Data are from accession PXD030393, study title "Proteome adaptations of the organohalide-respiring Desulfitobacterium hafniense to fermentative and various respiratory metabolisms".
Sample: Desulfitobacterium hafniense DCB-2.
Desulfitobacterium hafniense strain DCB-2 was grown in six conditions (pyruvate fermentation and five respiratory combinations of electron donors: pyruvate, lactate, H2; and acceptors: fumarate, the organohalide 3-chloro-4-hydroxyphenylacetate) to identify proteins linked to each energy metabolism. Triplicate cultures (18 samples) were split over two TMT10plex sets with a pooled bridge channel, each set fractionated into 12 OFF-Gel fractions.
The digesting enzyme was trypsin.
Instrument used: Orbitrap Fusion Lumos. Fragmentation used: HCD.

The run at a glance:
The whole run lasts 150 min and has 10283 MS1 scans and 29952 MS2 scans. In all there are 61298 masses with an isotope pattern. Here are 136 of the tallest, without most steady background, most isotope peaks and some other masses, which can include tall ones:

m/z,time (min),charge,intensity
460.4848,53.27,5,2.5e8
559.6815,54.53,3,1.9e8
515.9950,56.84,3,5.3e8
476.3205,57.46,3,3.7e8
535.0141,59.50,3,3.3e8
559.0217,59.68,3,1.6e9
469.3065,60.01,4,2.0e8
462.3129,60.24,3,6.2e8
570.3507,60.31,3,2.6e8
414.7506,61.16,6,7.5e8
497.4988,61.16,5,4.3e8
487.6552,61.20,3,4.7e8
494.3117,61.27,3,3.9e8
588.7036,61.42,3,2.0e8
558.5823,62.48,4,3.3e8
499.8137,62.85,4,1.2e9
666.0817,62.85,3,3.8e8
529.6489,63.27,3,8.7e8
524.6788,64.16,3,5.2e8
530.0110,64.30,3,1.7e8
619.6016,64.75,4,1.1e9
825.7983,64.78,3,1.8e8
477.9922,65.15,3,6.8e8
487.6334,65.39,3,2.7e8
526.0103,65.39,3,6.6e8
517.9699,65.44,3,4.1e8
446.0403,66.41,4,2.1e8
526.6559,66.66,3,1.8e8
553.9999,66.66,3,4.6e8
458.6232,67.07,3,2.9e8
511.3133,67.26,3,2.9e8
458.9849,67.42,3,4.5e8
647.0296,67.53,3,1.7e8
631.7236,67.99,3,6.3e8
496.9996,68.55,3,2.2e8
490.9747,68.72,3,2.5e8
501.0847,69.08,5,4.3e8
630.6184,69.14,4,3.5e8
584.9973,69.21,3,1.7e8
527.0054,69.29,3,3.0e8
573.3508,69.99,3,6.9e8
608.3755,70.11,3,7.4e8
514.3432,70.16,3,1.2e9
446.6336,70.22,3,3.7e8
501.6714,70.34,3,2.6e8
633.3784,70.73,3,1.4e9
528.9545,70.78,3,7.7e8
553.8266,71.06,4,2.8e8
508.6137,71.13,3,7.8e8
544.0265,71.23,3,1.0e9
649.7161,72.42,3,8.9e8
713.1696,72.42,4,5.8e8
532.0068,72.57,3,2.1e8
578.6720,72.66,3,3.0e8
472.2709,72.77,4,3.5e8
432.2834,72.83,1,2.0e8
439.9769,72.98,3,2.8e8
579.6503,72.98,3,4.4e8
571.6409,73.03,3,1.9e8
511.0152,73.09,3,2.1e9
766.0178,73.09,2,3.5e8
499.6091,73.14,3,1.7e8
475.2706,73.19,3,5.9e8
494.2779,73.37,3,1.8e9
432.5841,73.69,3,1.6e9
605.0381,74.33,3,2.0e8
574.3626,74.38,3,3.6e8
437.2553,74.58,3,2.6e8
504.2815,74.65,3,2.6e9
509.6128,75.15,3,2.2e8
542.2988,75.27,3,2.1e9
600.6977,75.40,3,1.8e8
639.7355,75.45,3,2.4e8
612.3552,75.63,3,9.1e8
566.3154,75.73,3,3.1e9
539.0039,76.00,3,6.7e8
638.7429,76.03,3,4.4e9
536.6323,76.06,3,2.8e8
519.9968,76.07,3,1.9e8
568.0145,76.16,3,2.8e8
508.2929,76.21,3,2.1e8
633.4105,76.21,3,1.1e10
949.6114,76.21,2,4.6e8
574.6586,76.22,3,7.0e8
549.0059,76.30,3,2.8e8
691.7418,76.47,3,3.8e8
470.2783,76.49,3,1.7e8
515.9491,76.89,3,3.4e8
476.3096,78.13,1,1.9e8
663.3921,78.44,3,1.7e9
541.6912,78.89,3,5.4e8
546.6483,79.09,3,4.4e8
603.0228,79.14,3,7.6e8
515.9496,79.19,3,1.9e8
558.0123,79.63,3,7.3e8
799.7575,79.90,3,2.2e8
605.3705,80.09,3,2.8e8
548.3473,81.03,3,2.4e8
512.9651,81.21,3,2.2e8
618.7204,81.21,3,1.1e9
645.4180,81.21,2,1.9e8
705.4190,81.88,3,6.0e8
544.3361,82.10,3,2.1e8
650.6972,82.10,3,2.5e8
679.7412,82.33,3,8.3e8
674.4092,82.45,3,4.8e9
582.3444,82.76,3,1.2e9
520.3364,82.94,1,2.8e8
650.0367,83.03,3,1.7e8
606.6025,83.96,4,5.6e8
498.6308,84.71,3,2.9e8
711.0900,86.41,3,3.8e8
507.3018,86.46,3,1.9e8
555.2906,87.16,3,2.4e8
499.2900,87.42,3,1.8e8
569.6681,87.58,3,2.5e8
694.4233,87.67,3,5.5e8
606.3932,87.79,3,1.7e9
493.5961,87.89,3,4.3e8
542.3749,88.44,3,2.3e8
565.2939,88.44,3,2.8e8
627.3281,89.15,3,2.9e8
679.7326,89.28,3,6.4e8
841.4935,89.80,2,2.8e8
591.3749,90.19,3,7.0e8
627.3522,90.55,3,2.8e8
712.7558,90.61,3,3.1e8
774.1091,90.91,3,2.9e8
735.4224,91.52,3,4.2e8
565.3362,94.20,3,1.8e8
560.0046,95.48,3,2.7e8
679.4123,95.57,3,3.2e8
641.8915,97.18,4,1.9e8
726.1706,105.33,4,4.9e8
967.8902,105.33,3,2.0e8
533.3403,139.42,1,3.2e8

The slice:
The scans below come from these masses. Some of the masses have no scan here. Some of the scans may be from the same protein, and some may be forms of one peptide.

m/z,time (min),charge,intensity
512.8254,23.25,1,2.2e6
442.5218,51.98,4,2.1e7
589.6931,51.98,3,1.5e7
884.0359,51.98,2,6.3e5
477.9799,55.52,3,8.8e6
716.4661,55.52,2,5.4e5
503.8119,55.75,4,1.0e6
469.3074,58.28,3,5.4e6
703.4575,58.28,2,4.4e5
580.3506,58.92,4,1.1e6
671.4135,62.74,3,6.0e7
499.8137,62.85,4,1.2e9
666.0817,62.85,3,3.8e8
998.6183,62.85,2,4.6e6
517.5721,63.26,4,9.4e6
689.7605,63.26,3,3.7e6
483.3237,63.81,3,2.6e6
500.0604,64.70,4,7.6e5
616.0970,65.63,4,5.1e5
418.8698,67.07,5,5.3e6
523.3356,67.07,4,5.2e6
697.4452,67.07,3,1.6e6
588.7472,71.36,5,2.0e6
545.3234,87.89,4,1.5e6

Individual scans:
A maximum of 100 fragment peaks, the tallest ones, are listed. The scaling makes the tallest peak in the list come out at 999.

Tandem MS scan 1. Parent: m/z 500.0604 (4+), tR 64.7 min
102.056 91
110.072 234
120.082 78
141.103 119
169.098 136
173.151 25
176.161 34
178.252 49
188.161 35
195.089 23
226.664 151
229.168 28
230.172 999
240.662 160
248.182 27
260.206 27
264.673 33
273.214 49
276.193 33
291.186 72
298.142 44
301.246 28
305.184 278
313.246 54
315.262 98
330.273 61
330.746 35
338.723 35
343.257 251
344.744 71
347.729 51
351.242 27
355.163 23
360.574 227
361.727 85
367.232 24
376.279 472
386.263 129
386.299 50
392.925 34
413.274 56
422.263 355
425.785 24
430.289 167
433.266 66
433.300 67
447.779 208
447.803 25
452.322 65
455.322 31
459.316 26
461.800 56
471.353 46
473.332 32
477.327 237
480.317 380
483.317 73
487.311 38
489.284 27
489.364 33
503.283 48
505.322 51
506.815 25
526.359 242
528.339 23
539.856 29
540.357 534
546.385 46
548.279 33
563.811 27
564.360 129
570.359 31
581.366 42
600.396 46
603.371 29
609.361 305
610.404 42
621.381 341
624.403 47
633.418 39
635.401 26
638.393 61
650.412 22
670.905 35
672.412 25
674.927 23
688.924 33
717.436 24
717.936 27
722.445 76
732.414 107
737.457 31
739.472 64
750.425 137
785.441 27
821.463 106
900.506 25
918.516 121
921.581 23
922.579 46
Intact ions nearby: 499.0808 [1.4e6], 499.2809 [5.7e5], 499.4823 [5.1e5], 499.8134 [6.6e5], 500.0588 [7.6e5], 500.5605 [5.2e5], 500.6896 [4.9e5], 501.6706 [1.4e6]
First choice: [TMT6plex]-LHELK[TMT6plex]PAQ[Deamidated]GSTK[TMT6plex] (confidence 99%)
Fragment ions:
m/z 230.172: cleaved tag
m/z 540.357: b5++
m/z 376.279: y1
m/z 480.317: b2
m/z 621.381: y4
m/z 609.361: b3
m/z 305.184: b3++
m/z 343.257: b1
m/z 526.359: internal-K[TMT6plex]PA
m/z 477.327: y2
m/z 110.072: imm H
m/z 360.574: b5+++
m/z 240.662: b2++
m/z 750.425: y5
m/z 169.098: internal-PA
m/z 564.360: y3
m/z 918.516: y7
m/z 141.103: internal-PA-CO
m/z 732.414: y5-H2O
m/z 821.463: y6
m/z 315.262: a1
m/z 102.056: imm E
m/z 361.727: b4++
m/z 722.445: b4
m/z 452.322: a2
m/z 638.393: y8++
m/z 624.403: b7++
m/z 600.396: internal-ELK[TMT6plex]
m/z 471.353: internal-LK[TMT6plex]
m/z 298.142: internal-PAQ[Deamidated]
m/z 581.366: a3
m/z 392.925: b6+++
m/z 688.924: b8++
m/z 737.457: internal-HELK[TMT6plex]
m/z 455.322: internal-K[TMT6plex]P
m/z 603.371: y4-H2O
m/z 717.936: b9++ 13C
m/z 459.316: y2-H2O
m/z 900.506: y7-H2O
m/z 717.436: b9++
m/z 355.163: internal-PAQ[Deamidated]G

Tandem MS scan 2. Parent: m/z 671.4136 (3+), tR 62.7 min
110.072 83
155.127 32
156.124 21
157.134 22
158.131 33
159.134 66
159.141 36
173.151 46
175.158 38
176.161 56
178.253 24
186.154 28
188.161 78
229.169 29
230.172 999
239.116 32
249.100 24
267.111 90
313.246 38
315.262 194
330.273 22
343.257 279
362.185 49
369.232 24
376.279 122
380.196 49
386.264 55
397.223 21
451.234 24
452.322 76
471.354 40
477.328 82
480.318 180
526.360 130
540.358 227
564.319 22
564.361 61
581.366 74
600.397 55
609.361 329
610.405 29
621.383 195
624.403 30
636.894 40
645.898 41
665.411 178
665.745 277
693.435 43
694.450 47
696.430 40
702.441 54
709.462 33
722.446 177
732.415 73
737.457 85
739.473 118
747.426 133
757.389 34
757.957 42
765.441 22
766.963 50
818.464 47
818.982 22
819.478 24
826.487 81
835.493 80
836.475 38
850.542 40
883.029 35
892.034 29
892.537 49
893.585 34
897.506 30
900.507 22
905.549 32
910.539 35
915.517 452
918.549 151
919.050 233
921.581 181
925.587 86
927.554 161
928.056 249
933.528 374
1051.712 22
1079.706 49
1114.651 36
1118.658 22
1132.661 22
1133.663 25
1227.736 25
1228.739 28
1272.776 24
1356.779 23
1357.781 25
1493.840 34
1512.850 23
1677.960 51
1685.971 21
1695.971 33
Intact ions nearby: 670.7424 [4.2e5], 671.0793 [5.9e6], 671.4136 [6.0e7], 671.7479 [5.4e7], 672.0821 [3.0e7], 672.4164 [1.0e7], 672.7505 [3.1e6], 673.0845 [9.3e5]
First choice: no confident match

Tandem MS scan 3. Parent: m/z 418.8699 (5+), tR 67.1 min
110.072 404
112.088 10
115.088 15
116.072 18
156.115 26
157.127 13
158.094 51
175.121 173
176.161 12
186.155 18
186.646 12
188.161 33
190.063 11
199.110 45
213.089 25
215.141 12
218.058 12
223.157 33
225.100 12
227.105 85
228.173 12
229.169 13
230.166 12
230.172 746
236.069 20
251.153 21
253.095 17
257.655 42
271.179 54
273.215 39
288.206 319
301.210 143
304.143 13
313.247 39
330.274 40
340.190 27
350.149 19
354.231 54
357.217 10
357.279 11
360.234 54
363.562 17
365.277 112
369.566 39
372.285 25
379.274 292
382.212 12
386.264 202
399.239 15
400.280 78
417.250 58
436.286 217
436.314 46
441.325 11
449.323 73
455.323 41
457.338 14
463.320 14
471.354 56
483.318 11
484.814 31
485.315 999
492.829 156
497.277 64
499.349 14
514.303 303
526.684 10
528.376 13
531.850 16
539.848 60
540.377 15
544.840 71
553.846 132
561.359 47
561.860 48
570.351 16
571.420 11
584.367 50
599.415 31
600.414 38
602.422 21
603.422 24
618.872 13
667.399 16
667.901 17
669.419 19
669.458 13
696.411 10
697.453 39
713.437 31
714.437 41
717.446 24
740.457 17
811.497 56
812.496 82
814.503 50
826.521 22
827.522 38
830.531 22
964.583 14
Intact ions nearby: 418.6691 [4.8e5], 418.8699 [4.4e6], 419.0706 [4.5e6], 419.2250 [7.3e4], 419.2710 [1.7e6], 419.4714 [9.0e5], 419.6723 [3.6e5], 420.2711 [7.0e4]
First choice: [TMT6plex]-AVK[TMT6plex]PDHLK[TMT6plex]PELR (confidence 99%)
Fragment ions:
m/z 485.315: b5++
m/z 230.172: cleaved tag
m/z 110.072: imm H
m/z 288.206: y2
m/z 514.303: y4
m/z 379.274: b3++
m/z 436.286: y5++
m/z 175.121: y1
m/z 492.829: y6++
m/z 301.210: b1
m/z 553.846: b6++
m/z 227.105: internal-PE
m/z 400.280: b2
m/z 544.840: b6-H2O++
m/z 497.277: y4-NH3
m/z 417.250: y3
m/z 471.354: internal-LK[TMT6plex]
m/z 271.179: y2-NH3
m/z 158.094: y1-NH3
m/z 584.367: internal-K[TMT6plex]PE
m/z 561.860: y7++ 13C
m/z 561.359: y7++
m/z 199.110: internal-PE-CO
m/z 257.655: y4++
m/z 455.323: internal-K[TMT6plex]P
m/z 697.453: internal-LK[TMT6plex]PE
m/z 273.215: a1
m/z 369.566: b6+++
m/z 223.157: internal-HL-CO
m/z 340.190: internal-PEL
m/z 372.285: a2
m/z 213.089: internal-PD
m/z 251.153: internal-HL
m/z 350.149: internal-PDH
m/z 669.419: internal-VK[TMT6plex]PD
m/z 667.901: y9++ 13C
m/z 253.095: internal-DH
m/z 570.351: internal-K[TMT6plex]PD
m/z 667.399: y9++
m/z 399.239: y3-H2O
m/z 457.338: internal-VK[TMT6plex]
m/z 618.872: y8++
m/z 225.100: internal-DH-CO
m/z 112.088: imm R-NH3

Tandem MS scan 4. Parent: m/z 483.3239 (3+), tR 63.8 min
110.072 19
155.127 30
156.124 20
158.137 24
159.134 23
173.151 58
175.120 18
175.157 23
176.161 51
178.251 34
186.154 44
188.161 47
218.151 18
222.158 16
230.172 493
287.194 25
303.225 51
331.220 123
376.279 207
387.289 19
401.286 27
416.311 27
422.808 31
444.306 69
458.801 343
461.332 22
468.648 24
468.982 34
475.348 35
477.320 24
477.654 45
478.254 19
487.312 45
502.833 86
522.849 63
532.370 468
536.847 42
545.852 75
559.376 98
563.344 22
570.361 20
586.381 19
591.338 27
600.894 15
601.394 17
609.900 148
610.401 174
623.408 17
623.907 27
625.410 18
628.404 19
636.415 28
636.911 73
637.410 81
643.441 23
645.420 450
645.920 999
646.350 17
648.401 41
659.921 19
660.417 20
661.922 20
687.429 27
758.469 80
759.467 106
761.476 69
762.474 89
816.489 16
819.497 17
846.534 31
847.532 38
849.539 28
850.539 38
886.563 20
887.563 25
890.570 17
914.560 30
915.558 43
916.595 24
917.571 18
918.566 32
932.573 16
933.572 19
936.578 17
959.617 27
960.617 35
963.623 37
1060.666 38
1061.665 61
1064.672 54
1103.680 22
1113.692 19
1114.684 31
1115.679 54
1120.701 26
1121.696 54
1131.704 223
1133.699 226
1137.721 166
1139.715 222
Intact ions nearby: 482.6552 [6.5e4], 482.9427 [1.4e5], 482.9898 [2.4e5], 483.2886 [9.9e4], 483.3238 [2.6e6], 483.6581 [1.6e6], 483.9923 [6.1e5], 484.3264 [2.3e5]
First choice: [TMT6plex]-TIK[TMT6plex]DGVK[TMT6plex] (confidence 85%) / something else (confidence 15%)
Fragment ions:
m/z 230.172: cleaved tag
m/z 532.370: y3
m/z 458.801: b4++
m/z 376.279: y1
m/z 331.220: b1
m/z 559.376: y6++
m/z 502.833: y5++
m/z 444.306: b2
m/z 303.225: a1
m/z 487.312: b5++
m/z 536.847: b6++
m/z 475.348: y2
m/z 401.286: b3++
m/z 416.311: a2
m/z 916.595: b4
m/z 477.320: p-H2O+++
m/z 586.381: internal-IK[TMT6plex]D

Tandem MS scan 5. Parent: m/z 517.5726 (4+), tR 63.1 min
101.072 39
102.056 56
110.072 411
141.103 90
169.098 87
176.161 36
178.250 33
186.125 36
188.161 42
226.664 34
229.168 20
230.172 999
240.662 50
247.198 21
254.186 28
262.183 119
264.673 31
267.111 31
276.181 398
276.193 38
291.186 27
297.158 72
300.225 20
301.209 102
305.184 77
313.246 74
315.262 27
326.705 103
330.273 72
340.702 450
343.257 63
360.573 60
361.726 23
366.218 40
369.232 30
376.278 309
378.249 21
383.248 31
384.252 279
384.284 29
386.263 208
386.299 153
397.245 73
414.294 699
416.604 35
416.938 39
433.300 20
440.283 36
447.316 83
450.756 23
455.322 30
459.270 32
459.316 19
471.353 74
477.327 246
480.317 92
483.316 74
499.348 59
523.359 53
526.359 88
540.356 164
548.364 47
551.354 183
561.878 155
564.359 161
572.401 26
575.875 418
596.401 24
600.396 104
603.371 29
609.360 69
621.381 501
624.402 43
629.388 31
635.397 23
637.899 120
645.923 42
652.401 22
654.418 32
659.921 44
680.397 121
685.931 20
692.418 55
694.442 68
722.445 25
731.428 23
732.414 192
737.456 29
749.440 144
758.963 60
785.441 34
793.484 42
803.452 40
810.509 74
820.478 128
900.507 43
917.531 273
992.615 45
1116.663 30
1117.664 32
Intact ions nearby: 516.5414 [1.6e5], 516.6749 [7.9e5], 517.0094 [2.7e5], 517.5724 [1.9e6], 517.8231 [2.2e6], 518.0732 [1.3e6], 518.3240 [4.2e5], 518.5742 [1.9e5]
First choice: [TMT6plex]-LHELK[TMT6plex]APQGSTK[TMT6plex]A (confidence 70%) / [TMT6plex]-LHELK[TMT6plex]PAQGSTK[TMT6plex]A (confidence 5%) / something else (confidence 25%)
Fragment ions (first sequence):
m/z 230.172: cleaved tag
m/z 575.875: b6++
m/z 110.072: imm H
m/z 384.252: b6+++
m/z 917.531: y7
m/z 540.356: b5++
m/z 820.478: y6
m/z 600.396: internal-ELK[TMT6plex]
m/z 480.317: b2
m/z 526.359: internal-K[TMT6plex]AP
m/z 447.316: y2
m/z 305.184: b3++
m/z 297.158: internal-APQ
m/z 609.360: b3
m/z 343.257: b1
m/z 360.573: b5+++
m/z 102.056: imm E
m/z 692.418: y5
m/z 240.662: b2++
m/z 548.364: y3
m/z 624.402: b7++
m/z 900.507: y7-NH3
m/z 803.452: y6-NH3
m/z 101.072: imm Q
m/z 416.938: b7+++ 13C
m/z 416.604: b7+++
m/z 459.270: y7++
m/z 654.418: internal-K[TMT6plex]APQ
m/z 603.371: internal-GSTK[TMT6plex]
m/z 737.456: internal-HELK[TMT6plex]
m/z 315.262: a1
m/z 722.445: b4
m/z 635.397: y4
m/z 450.756: y7-NH3++
m/z 361.726: b4++

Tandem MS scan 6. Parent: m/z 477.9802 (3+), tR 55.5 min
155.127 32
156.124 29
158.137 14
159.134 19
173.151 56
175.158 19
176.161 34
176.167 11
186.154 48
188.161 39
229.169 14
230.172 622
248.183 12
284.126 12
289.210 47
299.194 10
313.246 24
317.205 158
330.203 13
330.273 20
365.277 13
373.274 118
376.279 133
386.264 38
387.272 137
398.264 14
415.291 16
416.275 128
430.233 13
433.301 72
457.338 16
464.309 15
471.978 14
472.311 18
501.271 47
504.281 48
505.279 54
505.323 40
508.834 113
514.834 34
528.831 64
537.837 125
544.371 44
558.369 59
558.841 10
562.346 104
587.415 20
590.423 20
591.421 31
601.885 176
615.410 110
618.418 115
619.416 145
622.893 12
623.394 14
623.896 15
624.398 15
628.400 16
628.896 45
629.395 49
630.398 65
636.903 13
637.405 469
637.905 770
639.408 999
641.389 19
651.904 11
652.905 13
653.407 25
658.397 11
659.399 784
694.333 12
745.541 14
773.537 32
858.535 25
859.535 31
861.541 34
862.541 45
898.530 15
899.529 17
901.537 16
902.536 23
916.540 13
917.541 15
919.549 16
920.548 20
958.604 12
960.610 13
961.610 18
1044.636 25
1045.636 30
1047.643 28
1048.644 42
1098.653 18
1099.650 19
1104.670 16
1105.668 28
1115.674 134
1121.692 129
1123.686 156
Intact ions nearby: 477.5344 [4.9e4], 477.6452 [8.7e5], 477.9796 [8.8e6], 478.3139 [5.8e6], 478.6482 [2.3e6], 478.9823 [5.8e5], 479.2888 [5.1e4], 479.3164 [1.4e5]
First choice: [TMT6plex]-SVK[TMT6plex]PGEK[TMT6plex] (confidence 99%)
Fragment ions:
m/z 659.399: y4
m/z 230.172: cleaved tag
m/z 317.205: b1
m/z 387.272: b3++
m/z 376.279: y1
m/z 416.275: b2
m/z 508.834: y5++
m/z 562.346: y3
m/z 528.831: b6++
m/z 558.369: y6++
m/z 289.210: a1
m/z 505.323: y2
m/z 773.537: b3
m/z 641.389: y4-H2O
m/z 472.311: p-H2O+++ 13C
m/z 464.309: b5++
m/z 398.264: b2-H2O
m/z 471.978: p-H2O+++
m/z 745.541: a3
m/z 330.203: y4++
m/z 284.126: internal-PGE

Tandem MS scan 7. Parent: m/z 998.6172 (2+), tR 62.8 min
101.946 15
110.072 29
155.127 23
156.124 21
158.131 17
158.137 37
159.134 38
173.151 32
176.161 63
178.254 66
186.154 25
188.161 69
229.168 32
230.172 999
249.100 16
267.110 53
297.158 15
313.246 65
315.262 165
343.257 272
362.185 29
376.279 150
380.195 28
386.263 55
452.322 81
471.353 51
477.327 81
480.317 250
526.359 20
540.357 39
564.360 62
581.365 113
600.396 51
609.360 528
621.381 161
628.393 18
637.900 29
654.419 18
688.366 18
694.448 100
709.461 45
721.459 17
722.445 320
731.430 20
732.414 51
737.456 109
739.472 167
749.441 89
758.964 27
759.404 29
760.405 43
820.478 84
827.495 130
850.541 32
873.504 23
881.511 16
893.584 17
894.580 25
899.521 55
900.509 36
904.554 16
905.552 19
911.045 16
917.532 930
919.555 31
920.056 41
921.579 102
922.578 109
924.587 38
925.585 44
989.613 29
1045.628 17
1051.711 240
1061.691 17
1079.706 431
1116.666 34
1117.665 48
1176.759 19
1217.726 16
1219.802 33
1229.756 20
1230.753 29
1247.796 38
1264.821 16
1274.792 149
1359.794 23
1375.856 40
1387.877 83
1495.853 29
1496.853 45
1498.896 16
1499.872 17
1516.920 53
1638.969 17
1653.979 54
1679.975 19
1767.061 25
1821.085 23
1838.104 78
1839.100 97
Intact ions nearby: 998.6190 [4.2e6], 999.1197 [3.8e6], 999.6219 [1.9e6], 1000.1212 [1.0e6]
Compared with scan 1, this peptide measures about 0.99 Da lighter. Shared peaks include scan 1's b1, b2, b3, b4, y1, y2, y3 and y4. Shifted by that mass, divided by the ion's charge: scan 1's y5 to 749.441, y6 to 820.478, y7 to 917.532, y8++ to 637.900.
First choice: [TMT6plex]-LHELK[TMT6plex]PAQGSTK[TMT6plex] (confidence 99%)
Fragment ions:
m/z 230.172: cleaved tag
m/z 917.532: y7
m/z 609.360: b3
m/z 1079.706: b5
m/z 722.445: b4
m/z 343.257: b1
m/z 480.317: b2
m/z 1051.711: a5
m/z 315.262: a1
m/z 621.381: y4
m/z 376.279: y1
m/z 1274.792: y8
m/z 827.495: y11++
m/z 581.365: a3
m/z 737.456: internal-HELK[TMT6plex]
m/z 694.448: y9++
m/z 749.441: y5
m/z 820.478: y6
m/z 1387.877: y9
m/z 452.322: a2
m/z 477.327: y2
m/z 564.360: y3
m/z 899.521: y7-H2O
m/z 1653.979: y11
m/z 1516.920: y10
m/z 267.110: internal-HE
m/z 732.414: y5-NH3
m/z 471.353: internal-LK[TMT6plex]
m/z 600.396: internal-ELK[TMT6plex]
m/z 1375.856: b8
m/z 1247.796: b7
m/z 900.509: y7-NH3
m/z 1219.802: a7
m/z 989.613: p-H2O++
m/z 637.900: y8++
m/z 110.072: imm H
m/z 362.185: internal-HEL-H2O
m/z 380.195: internal-HEL
m/z 758.964: y10++
m/z 731.430: y5-H2O
m/z 526.359: internal-K[TMT6plex]PA
m/z 1176.759: b6
m/z 654.419: internal-K[TMT6plex]PAQ
m/z 1061.691: b5-H2O
m/z 249.100: internal-HE-H2O
m/z 297.158: internal-PAQ

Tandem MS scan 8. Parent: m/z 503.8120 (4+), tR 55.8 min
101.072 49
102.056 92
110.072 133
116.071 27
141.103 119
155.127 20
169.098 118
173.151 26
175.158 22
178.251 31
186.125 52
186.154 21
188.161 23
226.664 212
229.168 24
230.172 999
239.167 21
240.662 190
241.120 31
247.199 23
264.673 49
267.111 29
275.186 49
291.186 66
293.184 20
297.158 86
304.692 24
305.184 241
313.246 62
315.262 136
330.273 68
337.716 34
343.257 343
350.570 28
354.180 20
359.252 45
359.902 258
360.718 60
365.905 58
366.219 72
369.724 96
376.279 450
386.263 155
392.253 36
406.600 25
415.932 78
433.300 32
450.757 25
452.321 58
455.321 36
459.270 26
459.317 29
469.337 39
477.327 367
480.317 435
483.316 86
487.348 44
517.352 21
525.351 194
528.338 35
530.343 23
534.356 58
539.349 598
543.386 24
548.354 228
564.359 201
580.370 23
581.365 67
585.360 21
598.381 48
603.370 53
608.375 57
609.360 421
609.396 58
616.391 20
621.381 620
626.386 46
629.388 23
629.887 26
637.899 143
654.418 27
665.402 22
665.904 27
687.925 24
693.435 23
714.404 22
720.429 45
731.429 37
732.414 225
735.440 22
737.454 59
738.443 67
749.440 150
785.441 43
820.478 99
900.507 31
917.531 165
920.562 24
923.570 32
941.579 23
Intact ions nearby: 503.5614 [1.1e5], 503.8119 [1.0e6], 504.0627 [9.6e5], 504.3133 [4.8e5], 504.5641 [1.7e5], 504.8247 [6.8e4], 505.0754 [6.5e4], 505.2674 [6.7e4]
First choice: no reliable match

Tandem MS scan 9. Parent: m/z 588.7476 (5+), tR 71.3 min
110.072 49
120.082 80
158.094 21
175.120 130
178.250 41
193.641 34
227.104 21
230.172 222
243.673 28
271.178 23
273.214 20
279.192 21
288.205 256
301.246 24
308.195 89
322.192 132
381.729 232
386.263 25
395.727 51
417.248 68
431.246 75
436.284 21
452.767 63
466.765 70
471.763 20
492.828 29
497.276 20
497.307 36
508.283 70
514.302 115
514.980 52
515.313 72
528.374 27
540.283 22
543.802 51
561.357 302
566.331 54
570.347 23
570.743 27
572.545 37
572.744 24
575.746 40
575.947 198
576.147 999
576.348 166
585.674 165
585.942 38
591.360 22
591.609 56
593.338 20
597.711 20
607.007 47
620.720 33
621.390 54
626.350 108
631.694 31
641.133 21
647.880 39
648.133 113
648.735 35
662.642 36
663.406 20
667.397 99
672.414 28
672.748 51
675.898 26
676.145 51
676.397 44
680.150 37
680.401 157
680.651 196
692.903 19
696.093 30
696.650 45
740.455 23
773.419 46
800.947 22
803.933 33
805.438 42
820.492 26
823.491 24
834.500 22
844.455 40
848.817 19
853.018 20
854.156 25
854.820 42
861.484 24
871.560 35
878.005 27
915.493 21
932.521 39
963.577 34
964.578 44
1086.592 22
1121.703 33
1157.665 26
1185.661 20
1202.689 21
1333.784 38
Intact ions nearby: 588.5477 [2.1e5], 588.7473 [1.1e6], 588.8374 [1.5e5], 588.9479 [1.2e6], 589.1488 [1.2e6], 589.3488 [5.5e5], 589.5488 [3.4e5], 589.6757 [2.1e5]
Against scan 3, this peptide measures about 849.39 Da heavier. The peaks in common include scan 3's y1, y2, y3, y4, y5++, y6++, y7++ and y9++.
First choice: [TMT6plex]-RQEFAAM[Oxidation]AVK[TMT6plex]PDHLK[TMT6plex]PELR (confidence 99%)
Fragment ions:
m/z 561.357: y7++
m/z 288.205: y2
m/z 230.172: cleaved tag
m/z 575.947: p-CH4SO^5
m/z 322.192: b3++
m/z 175.120: y1
m/z 514.302: y4
m/z 626.350: b3-NH3
m/z 667.397: y9++
m/z 120.082: imm F
m/z 431.246: b5++
m/z 466.765: b6++
m/z 417.248: y3
m/z 395.727: b4++
m/z 110.072: imm H
m/z 607.007: b12+++
m/z 773.419: b4-NH3
m/z 844.455: b5-NH3
m/z 932.521: b6
m/z 1333.784: y9
m/z 497.307: b2-NH3
m/z 871.560: y5
m/z 193.641: b1++
m/z 1121.703: y7
m/z 492.828: y6++
m/z 528.374: internal-AVK[TMT6plex]
m/z 820.492: internal-PDHLK[TMT6plex]
m/z 861.484: b5
m/z 271.178: y2-NH3
m/z 570.347: internal-K[TMT6plex]PD
m/z 1086.592: b8-CH4SO
m/z 540.283: b7++
m/z 915.493: b6-NH3
m/z 158.094: y1-NH3
m/z 436.284: y5++
m/z 1185.661: b9-CH4SO
m/z 497.276: y4-NH3

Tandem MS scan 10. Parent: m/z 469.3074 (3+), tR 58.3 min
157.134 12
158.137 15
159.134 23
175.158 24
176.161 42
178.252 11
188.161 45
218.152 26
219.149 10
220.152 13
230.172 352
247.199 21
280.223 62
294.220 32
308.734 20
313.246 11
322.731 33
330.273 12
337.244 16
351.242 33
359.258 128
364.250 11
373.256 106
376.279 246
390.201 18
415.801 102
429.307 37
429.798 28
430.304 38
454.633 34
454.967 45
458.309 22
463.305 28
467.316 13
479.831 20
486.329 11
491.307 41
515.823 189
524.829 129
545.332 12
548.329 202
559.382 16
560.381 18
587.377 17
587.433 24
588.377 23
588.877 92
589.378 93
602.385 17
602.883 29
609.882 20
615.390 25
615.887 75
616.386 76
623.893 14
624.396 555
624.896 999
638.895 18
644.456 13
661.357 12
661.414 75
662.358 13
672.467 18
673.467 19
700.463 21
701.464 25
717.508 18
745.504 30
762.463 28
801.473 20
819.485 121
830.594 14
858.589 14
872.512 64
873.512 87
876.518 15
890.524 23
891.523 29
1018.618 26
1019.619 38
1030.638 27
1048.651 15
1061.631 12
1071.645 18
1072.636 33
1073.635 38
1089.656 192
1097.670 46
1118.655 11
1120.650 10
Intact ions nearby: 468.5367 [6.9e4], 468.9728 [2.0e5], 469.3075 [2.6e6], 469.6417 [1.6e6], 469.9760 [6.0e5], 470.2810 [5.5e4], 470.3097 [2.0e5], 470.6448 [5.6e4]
First choice: [TMT6plex]-K[TMT6plex]GTIGDK[TMT6plex] (confidence 99%)
Fragment ions:
m/z 230.172: cleaved tag
m/z 376.279: y1
m/z 548.329: y3
m/z 515.823: b6++
m/z 819.485: y6
m/z 373.256: b3++
m/z 661.414: y4
m/z 491.307: y2
m/z 322.731: b2++
m/z 294.220: b1++
m/z 745.504: b3
m/z 463.305: p-H2O+++
m/z 762.463: y5
m/z 429.798: b4++
m/z 1030.638: b6
m/z 587.433: b1
m/z 458.309: b5++
m/z 801.473: y6-H2O
m/z 717.508: a3
m/z 858.589: b4
m/z 830.594: a4
m/z 644.456: b2
m/z 364.250: b3-H2O++

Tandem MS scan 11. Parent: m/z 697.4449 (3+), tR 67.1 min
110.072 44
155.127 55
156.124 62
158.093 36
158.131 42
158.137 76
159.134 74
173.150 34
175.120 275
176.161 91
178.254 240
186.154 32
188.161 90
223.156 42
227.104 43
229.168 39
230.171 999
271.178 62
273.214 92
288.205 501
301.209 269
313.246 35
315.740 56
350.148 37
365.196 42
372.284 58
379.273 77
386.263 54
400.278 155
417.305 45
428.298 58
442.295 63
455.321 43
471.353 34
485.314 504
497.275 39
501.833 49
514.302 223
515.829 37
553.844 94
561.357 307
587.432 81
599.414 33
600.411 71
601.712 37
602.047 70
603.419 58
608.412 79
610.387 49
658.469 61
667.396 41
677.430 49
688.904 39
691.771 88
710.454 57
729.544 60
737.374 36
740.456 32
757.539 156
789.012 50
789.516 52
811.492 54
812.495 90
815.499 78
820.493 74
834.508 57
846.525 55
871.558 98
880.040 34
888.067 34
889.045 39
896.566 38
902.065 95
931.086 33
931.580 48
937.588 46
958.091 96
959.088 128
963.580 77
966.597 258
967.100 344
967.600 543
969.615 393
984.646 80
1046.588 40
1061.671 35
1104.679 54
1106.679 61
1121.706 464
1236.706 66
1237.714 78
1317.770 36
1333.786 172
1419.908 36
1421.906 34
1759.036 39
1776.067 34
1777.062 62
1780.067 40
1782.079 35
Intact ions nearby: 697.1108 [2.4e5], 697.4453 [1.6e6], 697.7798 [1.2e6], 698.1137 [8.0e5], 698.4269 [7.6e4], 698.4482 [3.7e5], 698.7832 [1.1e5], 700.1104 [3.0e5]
Same neutral mass as scan 3, in a different charge state and at about the same time. The peaks in common include that scan's b3++, b5++, b6++, y1, y2, y4, y7++ and y9++.
First choice: [TMT6plex]-AVK[TMT6plex]PDHLK[TMT6plex]PELR (confidence 99%)
Fragment ions:
m/z 230.171: cleaved tag
m/z 485.314: b5++
m/z 288.205: y2
m/z 1121.706: y7
m/z 969.615: b5
m/z 561.357: y7++
m/z 175.120: y1
m/z 301.209: b1
m/z 514.302: y4
m/z 1333.786: y9
m/z 757.539: b3
m/z 400.278: b2
m/z 871.558: y5
m/z 902.065: b10++
m/z 553.844: b6++
m/z 273.214: a1
m/z 691.771: p-NH3+++
m/z 984.646: y6
m/z 608.412: internal-HLK[TMT6plex]
m/z 379.273: b3++
m/z 820.493: internal-PDHLK[TMT6plex]
m/z 271.178: y2-NH3
m/z 1106.679: b6
m/z 729.544: a3
m/z 372.284: a2
m/z 1104.679: y7-NH3
m/z 789.516: b8++ 13C
m/z 789.012: b8++
m/z 610.387: b7++
m/z 110.072: imm H
m/z 227.104: internal-PE
m/z 455.321: internal-K[TMT6plex]P
m/z 667.396: y9++
m/z 497.275: y4-NH3
m/z 350.148: internal-PDH
m/z 158.093: y1-NH3
m/z 471.353: internal-LK[TMT6plex]

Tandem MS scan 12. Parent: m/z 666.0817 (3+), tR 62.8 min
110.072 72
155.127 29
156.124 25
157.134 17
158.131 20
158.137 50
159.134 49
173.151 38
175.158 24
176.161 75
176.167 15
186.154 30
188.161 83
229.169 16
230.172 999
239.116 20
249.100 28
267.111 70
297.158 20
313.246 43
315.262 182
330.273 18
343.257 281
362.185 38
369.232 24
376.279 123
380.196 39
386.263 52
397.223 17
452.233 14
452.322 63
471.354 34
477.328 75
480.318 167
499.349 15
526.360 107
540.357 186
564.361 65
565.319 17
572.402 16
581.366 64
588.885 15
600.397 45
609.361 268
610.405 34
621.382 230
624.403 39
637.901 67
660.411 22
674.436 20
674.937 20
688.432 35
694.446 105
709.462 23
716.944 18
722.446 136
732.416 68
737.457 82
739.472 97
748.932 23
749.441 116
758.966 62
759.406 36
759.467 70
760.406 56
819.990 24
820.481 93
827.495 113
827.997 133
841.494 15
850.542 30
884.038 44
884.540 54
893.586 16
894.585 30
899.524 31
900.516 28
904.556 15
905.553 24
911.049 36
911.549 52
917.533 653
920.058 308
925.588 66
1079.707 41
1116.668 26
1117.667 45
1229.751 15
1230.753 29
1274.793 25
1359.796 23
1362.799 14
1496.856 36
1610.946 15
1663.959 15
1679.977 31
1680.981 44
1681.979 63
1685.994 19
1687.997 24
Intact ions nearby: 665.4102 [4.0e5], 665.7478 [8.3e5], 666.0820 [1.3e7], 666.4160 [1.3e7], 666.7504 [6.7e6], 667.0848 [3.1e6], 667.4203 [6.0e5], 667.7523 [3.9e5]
The same neutral mass as scan 7, in a different charge state and at about the same time. Recurring here: that scan's y5, y6, y7, y8, y8++, y9++, y10++ and y11++.
First choice: [TMT6plex]-LHELK[TMT6plex]PAQGSTK[TMT6plex] (confidence 99%)
Fragment ions:
m/z 230.172: cleaved tag
m/z 917.533: y7
m/z 343.257: b1
m/z 609.361: b3
m/z 621.382: y4
m/z 540.357: b5++
m/z 315.262: a1
m/z 480.318: b2
m/z 722.446: b4
m/z 827.997: y11++ 13C
m/z 376.279: y1
m/z 749.441: y5
m/z 827.495: y11++
m/z 526.360: internal-K[TMT6plex]PA
m/z 694.446: y9++
m/z 820.481: y6
m/z 737.457: internal-HELK[TMT6plex]
m/z 477.328: y2
m/z 110.072: imm H
m/z 267.111: internal-HE
m/z 759.467: y10++ 13C
m/z 732.416: y5-NH3
m/z 637.901: y8++
m/z 564.361: y3
m/z 581.366: a3
m/z 452.322: a2
m/z 758.966: y10++
m/z 600.397: internal-ELK[TMT6plex]
m/z 1079.707: b5
m/z 380.196: internal-HEL
m/z 624.403: b7++
m/z 362.185: internal-HEL-H2O
m/z 688.432: b8++
m/z 471.354: internal-LK[TMT6plex]
m/z 899.524: y7-H2O
m/z 900.516: y7-NH3
m/z 249.100: internal-HE-H2O
m/z 1274.793: y8
m/z 660.411: p-NH3+++
m/z 297.158: internal-PAQ
m/z 239.116: internal-HE-CO
m/z 716.944: b9++
m/z 588.885: b6++

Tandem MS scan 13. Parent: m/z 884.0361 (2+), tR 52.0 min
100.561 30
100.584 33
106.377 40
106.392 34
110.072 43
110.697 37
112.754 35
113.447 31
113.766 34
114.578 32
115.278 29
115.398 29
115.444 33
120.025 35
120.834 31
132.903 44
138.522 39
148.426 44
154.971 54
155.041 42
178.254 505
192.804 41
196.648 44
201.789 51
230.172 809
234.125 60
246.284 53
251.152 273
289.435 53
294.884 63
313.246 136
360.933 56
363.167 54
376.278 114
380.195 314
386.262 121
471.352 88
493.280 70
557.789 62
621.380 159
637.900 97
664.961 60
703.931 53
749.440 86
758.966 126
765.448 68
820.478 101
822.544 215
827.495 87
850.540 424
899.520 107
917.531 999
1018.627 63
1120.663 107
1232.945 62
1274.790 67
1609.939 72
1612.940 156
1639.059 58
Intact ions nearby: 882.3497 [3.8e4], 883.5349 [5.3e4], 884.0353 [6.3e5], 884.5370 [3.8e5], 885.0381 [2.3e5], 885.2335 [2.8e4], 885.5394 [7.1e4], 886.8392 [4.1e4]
Against scan 7, this peptide measures about 229.16 Da lighter. Shared peaks include that scan's y4, y5, y6, y7, y8, y8++, y10++ and y11++. Moved by the same mass: that scan's b2 to 251.152, b3 to 380.195, b4 to 493.280, b5 to 850.540, b7 to 1018.627.
First choice: LHELK[TMT6plex]PAQGSTK[TMT6plex] (confidence 99%)
Fragment ions:
m/z 917.531: y7
m/z 230.172: cleaved tag
m/z 850.540: b5
m/z 380.195: b3
m/z 251.152: b2
m/z 822.544: a5
m/z 621.380: y4
m/z 758.966: y10++
m/z 376.278: y1
m/z 899.520: y7-H2O
m/z 820.478: y6
m/z 637.900: y8++
m/z 471.352: internal-LK[TMT6plex]
m/z 827.495: y11++
m/z 749.440: y5
m/z 493.280: b4
m/z 1274.790: y8
m/z 1018.627: b7
m/z 110.072: imm H

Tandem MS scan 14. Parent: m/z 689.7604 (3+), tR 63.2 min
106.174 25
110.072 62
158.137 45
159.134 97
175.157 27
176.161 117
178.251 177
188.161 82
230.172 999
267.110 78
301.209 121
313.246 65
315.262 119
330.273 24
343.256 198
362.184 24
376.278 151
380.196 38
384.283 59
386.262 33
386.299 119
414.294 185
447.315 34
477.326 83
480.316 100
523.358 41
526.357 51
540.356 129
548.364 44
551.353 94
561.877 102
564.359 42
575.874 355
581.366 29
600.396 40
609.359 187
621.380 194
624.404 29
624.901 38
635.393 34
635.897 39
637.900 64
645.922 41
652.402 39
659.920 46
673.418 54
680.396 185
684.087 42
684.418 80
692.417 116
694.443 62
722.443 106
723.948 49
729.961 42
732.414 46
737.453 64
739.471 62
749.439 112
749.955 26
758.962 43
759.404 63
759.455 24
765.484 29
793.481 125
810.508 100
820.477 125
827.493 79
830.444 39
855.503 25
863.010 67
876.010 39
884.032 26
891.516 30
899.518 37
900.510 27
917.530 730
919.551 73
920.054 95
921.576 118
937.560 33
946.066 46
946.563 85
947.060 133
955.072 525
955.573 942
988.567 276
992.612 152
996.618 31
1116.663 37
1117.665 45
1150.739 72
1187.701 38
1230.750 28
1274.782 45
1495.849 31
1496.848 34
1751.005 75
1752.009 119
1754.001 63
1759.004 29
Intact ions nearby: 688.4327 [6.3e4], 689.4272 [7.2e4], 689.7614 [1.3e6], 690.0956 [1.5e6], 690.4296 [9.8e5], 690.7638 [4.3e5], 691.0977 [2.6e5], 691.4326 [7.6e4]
Against scan 12, this peptide measures about 71.04 Da heavier. Recurring here: that scan's b1, b2, b3, b4, b5++ and b7++. Shifted by that mass: scan 12's y1 to 447.315 (y2 here), y2 to 548.364 (y3 here), y3 to 635.393 (y4 here), y4 to 692.417 (y5 here), y5 to 820.477 (y6 here).
First choice: [TMT6plex]-LHELK[TMT6plex]PAQGSTK[TMT6plex]A (confidence 99%)
Fragment ions:
m/z 230.172: cleaved tag
m/z 988.567: y8
m/z 343.256: b1
m/z 609.359: b3
m/z 540.356: b5++
m/z 820.477: y6
m/z 315.262: a1
m/z 692.417: y5
m/z 722.443: b4
m/z 480.316: b2
m/z 684.418: p-NH3+++ 13C
m/z 863.010: y12++
m/z 110.072: imm H
m/z 673.418: y9++
m/z 548.364: y3
m/z 684.087: p-NH3+++
m/z 729.961: y10++
m/z 624.901: b7++ 13C
m/z 447.315: y2
m/z 635.393: y4
m/z 891.516: y7
m/z 581.366: a3
m/z 624.404: b7++

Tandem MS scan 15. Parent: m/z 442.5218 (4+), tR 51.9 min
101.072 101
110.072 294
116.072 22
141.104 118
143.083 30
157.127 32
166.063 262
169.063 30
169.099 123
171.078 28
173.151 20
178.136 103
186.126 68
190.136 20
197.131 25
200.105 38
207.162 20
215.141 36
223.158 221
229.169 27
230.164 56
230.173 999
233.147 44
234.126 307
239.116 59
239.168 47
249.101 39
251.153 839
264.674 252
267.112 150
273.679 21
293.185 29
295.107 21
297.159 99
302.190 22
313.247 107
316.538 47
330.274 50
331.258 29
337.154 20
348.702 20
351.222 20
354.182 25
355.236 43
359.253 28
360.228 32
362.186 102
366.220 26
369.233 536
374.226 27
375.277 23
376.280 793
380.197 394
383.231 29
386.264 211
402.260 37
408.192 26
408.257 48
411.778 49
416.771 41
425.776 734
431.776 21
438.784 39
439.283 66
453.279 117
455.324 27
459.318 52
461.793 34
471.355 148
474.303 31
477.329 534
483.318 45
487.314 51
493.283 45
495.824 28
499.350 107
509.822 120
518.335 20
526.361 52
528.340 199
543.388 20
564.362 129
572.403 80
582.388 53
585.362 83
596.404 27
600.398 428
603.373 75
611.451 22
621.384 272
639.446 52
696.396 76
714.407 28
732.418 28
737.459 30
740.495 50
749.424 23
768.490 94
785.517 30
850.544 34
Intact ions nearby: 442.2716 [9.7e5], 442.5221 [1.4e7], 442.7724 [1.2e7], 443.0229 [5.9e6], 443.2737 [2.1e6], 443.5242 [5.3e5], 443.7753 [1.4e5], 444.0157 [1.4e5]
The same neutral mass as scan 13, in a different charge state and at about the same time. The peaks in common include scan 13's b2, b3, b4, b5, y1 and y4.
First choice: LHELK[TMT6plex]PAQGSTK[TMT6plex] (confidence 99%)
Fragment ions:
m/z 230.173: cleaved tag
m/z 251.153: b2
m/z 376.280: y1
m/z 425.776: b5++
m/z 477.329: y2
m/z 600.398: internal-ELK[TMT6plex]
m/z 380.197: b3
m/z 110.072: imm H
m/z 621.384: y4
m/z 223.158: a2
m/z 267.112: internal-HE
m/z 471.355: internal-LK[TMT6plex]
m/z 564.362: y3
m/z 169.099: internal-PA
m/z 509.822: b7++
m/z 141.104: internal-PA-CO
m/z 362.186: b3-H2O
m/z 101.072: imm Q
m/z 297.159: internal-PAQ
m/z 603.373: y4-H2O
m/z 239.116: internal-HE-CO
m/z 230.164: y2-H2O++
m/z 582.388: internal-ELK[TMT6plex]-H2O
m/z 639.446: internal-LK[TMT6plex]PA
m/z 526.361: internal-K[TMT6plex]PA
m/z 459.318: y2-H2O
m/z 239.168: y2++
m/z 316.538: b6+++
m/z 493.283: b4
m/z 416.771: b5-H2O++
m/z 249.101: internal-HE-H2O
m/z 200.105: internal-AQ
m/z 850.544: b5
m/z 474.303: b6++
m/z 737.459: internal-HELK[TMT6plex]
m/z 732.418: y5-NH3
m/z 359.253: y1-NH3
m/z 455.324: internal-K[TMT6plex]P
m/z 366.220: y5-H2O++
m/z 354.182: internal-PAQG
m/z 302.190: y4-H2O++
m/z 273.679: y3-H2O++

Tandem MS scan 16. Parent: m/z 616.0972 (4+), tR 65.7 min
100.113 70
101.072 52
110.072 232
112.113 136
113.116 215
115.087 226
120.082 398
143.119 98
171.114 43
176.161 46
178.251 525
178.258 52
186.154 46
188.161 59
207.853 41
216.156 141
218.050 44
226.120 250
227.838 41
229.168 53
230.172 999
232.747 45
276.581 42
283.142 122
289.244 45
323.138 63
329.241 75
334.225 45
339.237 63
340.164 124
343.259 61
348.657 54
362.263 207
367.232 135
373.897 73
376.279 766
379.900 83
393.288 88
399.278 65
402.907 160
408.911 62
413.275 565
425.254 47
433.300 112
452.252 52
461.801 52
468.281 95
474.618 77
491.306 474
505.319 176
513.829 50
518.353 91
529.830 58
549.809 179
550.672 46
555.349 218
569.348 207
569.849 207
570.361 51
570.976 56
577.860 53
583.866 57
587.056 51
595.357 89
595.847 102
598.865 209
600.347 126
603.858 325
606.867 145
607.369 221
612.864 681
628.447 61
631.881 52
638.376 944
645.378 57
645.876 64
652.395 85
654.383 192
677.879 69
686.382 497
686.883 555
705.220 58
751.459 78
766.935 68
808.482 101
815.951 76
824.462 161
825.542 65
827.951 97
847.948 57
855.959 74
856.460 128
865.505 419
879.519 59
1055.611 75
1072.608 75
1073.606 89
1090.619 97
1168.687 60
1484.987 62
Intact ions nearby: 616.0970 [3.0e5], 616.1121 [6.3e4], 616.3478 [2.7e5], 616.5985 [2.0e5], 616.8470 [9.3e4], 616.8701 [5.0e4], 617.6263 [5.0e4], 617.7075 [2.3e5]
First choice: [TMT6plex]-HTK[TMT6plex]PSQSM[Oxidation]PQGGVFEK[TMT6plex] (confidence 75%) / something else (confidence 25%)
Fragment ions:
m/z 230.172: cleaved tag
m/z 376.279: y1
m/z 612.864: b7++
m/z 413.275: b3++
m/z 686.883: b8++ 13C
m/z 686.382: b8++
m/z 865.505: y6
m/z 120.082: imm F
m/z 603.858: b7-H2O++
m/z 110.072: imm H
m/z 569.849: b6++ 13C
m/z 569.348: b6++
m/z 505.319: y2
m/z 367.232: b1
m/z 856.460: b12++ 13C
m/z 340.164: internal-PQGG
m/z 283.142: internal-PQG
m/z 808.482: y5
m/z 1090.619: y8
m/z 468.281: b2
m/z 1073.606: y8-H2O 13C
m/z 652.395: y3
m/z 379.900: b6+++
m/z 751.459: y4
m/z 1072.608: y8-H2O
m/z 855.959: b12++
m/z 825.542: b3
m/z 339.237: a1
m/z 408.911: b7+++
m/z 570.976: b12+++
m/z 461.801: b4++
m/z 101.072: imm Q

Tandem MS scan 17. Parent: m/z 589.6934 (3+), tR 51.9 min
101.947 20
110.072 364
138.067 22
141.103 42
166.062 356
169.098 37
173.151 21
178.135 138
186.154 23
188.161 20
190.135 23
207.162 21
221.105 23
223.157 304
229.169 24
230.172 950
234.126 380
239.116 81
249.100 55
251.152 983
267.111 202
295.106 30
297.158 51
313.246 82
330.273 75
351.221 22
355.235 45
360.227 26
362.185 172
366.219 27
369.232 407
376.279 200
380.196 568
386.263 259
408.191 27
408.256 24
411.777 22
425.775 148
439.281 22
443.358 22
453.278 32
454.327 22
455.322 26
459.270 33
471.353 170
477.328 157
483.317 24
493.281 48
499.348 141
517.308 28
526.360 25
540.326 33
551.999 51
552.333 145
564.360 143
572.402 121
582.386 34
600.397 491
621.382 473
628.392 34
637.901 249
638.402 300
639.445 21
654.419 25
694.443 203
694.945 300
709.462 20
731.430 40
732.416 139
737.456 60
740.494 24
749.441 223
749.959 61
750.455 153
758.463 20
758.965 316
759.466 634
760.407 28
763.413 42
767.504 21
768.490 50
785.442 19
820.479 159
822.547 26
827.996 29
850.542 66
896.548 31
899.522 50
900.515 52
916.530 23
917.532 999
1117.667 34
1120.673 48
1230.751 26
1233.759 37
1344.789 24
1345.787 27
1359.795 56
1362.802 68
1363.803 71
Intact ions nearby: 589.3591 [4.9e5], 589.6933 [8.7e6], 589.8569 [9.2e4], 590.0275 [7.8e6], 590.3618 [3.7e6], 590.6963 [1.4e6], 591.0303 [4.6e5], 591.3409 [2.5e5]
Same neutral mass as scan 15, at another charge and at about the same time. Shared peaks include scan 15's b3, b4, b5, b5++, y1, y2, y3 and y4.
First choice: LHELK[TMT6plex]PAQGSTK[TMT6plex] (confidence 99%)
Fragment ions:
m/z 917.532: y7
m/z 251.152: b2
m/z 230.172: cleaved tag
m/z 380.196: b3
m/z 600.397: internal-ELK[TMT6plex]
m/z 621.382: y4
m/z 110.072: imm H
m/z 758.965: y10++
m/z 223.157: a2
m/z 638.402: y8++ 13C
m/z 694.945: y9++ 13C
m/z 637.901: y8++
m/z 749.441: y5
m/z 694.443: y9++
m/z 267.111: internal-HE
m/z 376.279: y1
m/z 362.185: b3-H2O
m/z 471.353: internal-LK[TMT6plex]
m/z 820.479: y6
m/z 477.328: y2
m/z 750.455: y10-NH3++
m/z 425.775: b5++
m/z 564.360: y3
m/z 732.416: y5-NH3
m/z 239.116: internal-HE-CO
m/z 850.542: b5
m/z 749.959: y10-H2O++
m/z 737.456: internal-HELK[TMT6plex]
m/z 249.100: internal-HE-H2O
m/z 297.158: internal-PAQ
m/z 551.999: y11+++
m/z 899.522: y7-H2O
m/z 493.281: b4
m/z 141.103: internal-PA-CO
m/z 731.430: y5-H2O
m/z 169.098: internal-PA
m/z 582.386: internal-ELK[TMT6plex]-H2O
m/z 459.270: y7++
m/z 366.219: y5-H2O++
m/z 455.322: internal-K[TMT6plex]P
m/z 822.547: a5
m/z 654.419: internal-K[TMT6plex]PAQ
m/z 526.360: internal-K[TMT6plex]PA
m/z 443.358: internal-LK[TMT6plex]-CO
m/z 639.445: internal-LK[TMT6plex]PA

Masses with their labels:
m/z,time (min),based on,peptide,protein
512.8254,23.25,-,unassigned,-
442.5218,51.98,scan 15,LHELK[TMT6plex]PAQGSTK[TMT6plex],rplO
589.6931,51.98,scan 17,LHELK[TMT6plex]PAQGSTK[TMT6plex],rplO
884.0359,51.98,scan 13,LHELK[TMT6plex]PAQGSTK[TMT6plex],rplO
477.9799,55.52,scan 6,[TMT6plex]-SVK[TMT6plex]PGEK[TMT6plex],Citrate lyase alpha chain (B8FTX1)
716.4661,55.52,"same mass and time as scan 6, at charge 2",[TMT6plex]-SVK[TMT6plex]PGEK[TMT6plex],Citrate lyase alpha chain (B8FTX1)
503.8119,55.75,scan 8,unassigned,-
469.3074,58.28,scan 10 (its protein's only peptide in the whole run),[TMT6plex]-K[TMT6plex]GTIGDK[TMT6plex],purC (rests on one peptide)
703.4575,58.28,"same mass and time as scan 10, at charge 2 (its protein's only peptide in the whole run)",[TMT6plex]-K[TMT6plex]GTIGDK[TMT6plex],purC (rests on one peptide)
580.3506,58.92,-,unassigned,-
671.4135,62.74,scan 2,unassigned,-
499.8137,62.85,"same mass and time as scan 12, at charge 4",[TMT6plex]-LHELK[TMT6plex]PAQGSTK[TMT6plex],rplO
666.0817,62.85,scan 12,[TMT6plex]-LHELK[TMT6plex]PAQGSTK[TMT6plex],rplO
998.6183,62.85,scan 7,[TMT6plex]-LHELK[TMT6plex]PAQGSTK[TMT6plex],rplO
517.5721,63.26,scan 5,[TMT6plex]-LHELK[TMT6plex]APQGSTK[TMT6plex]A (uncertain),-
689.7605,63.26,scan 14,[TMT6plex]-LHELK[TMT6plex]PAQGSTK[TMT6plex]A,rplO
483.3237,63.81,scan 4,[TMT6plex]-TIK[TMT6plex]DGVK[TMT6plex],rplO
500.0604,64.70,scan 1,[TMT6plex]-LHELK[TMT6plex]PAQ[Deamidated]GSTK[TMT6plex],rplO
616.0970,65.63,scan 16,[TMT6plex]-HTK[TMT6plex]PSQSM[Oxidation]PQGGVFEK[TMT6plex] (uncertain),-
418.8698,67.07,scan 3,[TMT6plex]-AVK[TMT6plex]PDHLK[TMT6plex]PELR,ilvD
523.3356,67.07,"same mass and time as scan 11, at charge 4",[TMT6plex]-AVK[TMT6plex]PDHLK[TMT6plex]PELR,ilvD
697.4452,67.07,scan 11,[TMT6plex]-AVK[TMT6plex]PDHLK[TMT6plex]PELR,ilvD
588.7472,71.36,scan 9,[TMT6plex]-RQEFAAM[Oxidation]AVK[TMT6plex]PDHLK[TMT6plex]PELR,ilvD
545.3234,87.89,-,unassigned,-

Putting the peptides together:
- Scans 1, 4, 7, 12, 13, 14, 15 and 17: 3 peptides of Large ribosomal subunit protein uL15 (rplO, B8G1Y5). These scans cover residues 3-15 and 105-111 of its 147 residues.
- Scans 3, 9 and 11: 2 peptides of Dihydroxy-acid dehydratase (ilvD, B8FU95). These scans cover residues 520-538 of its 563 residues.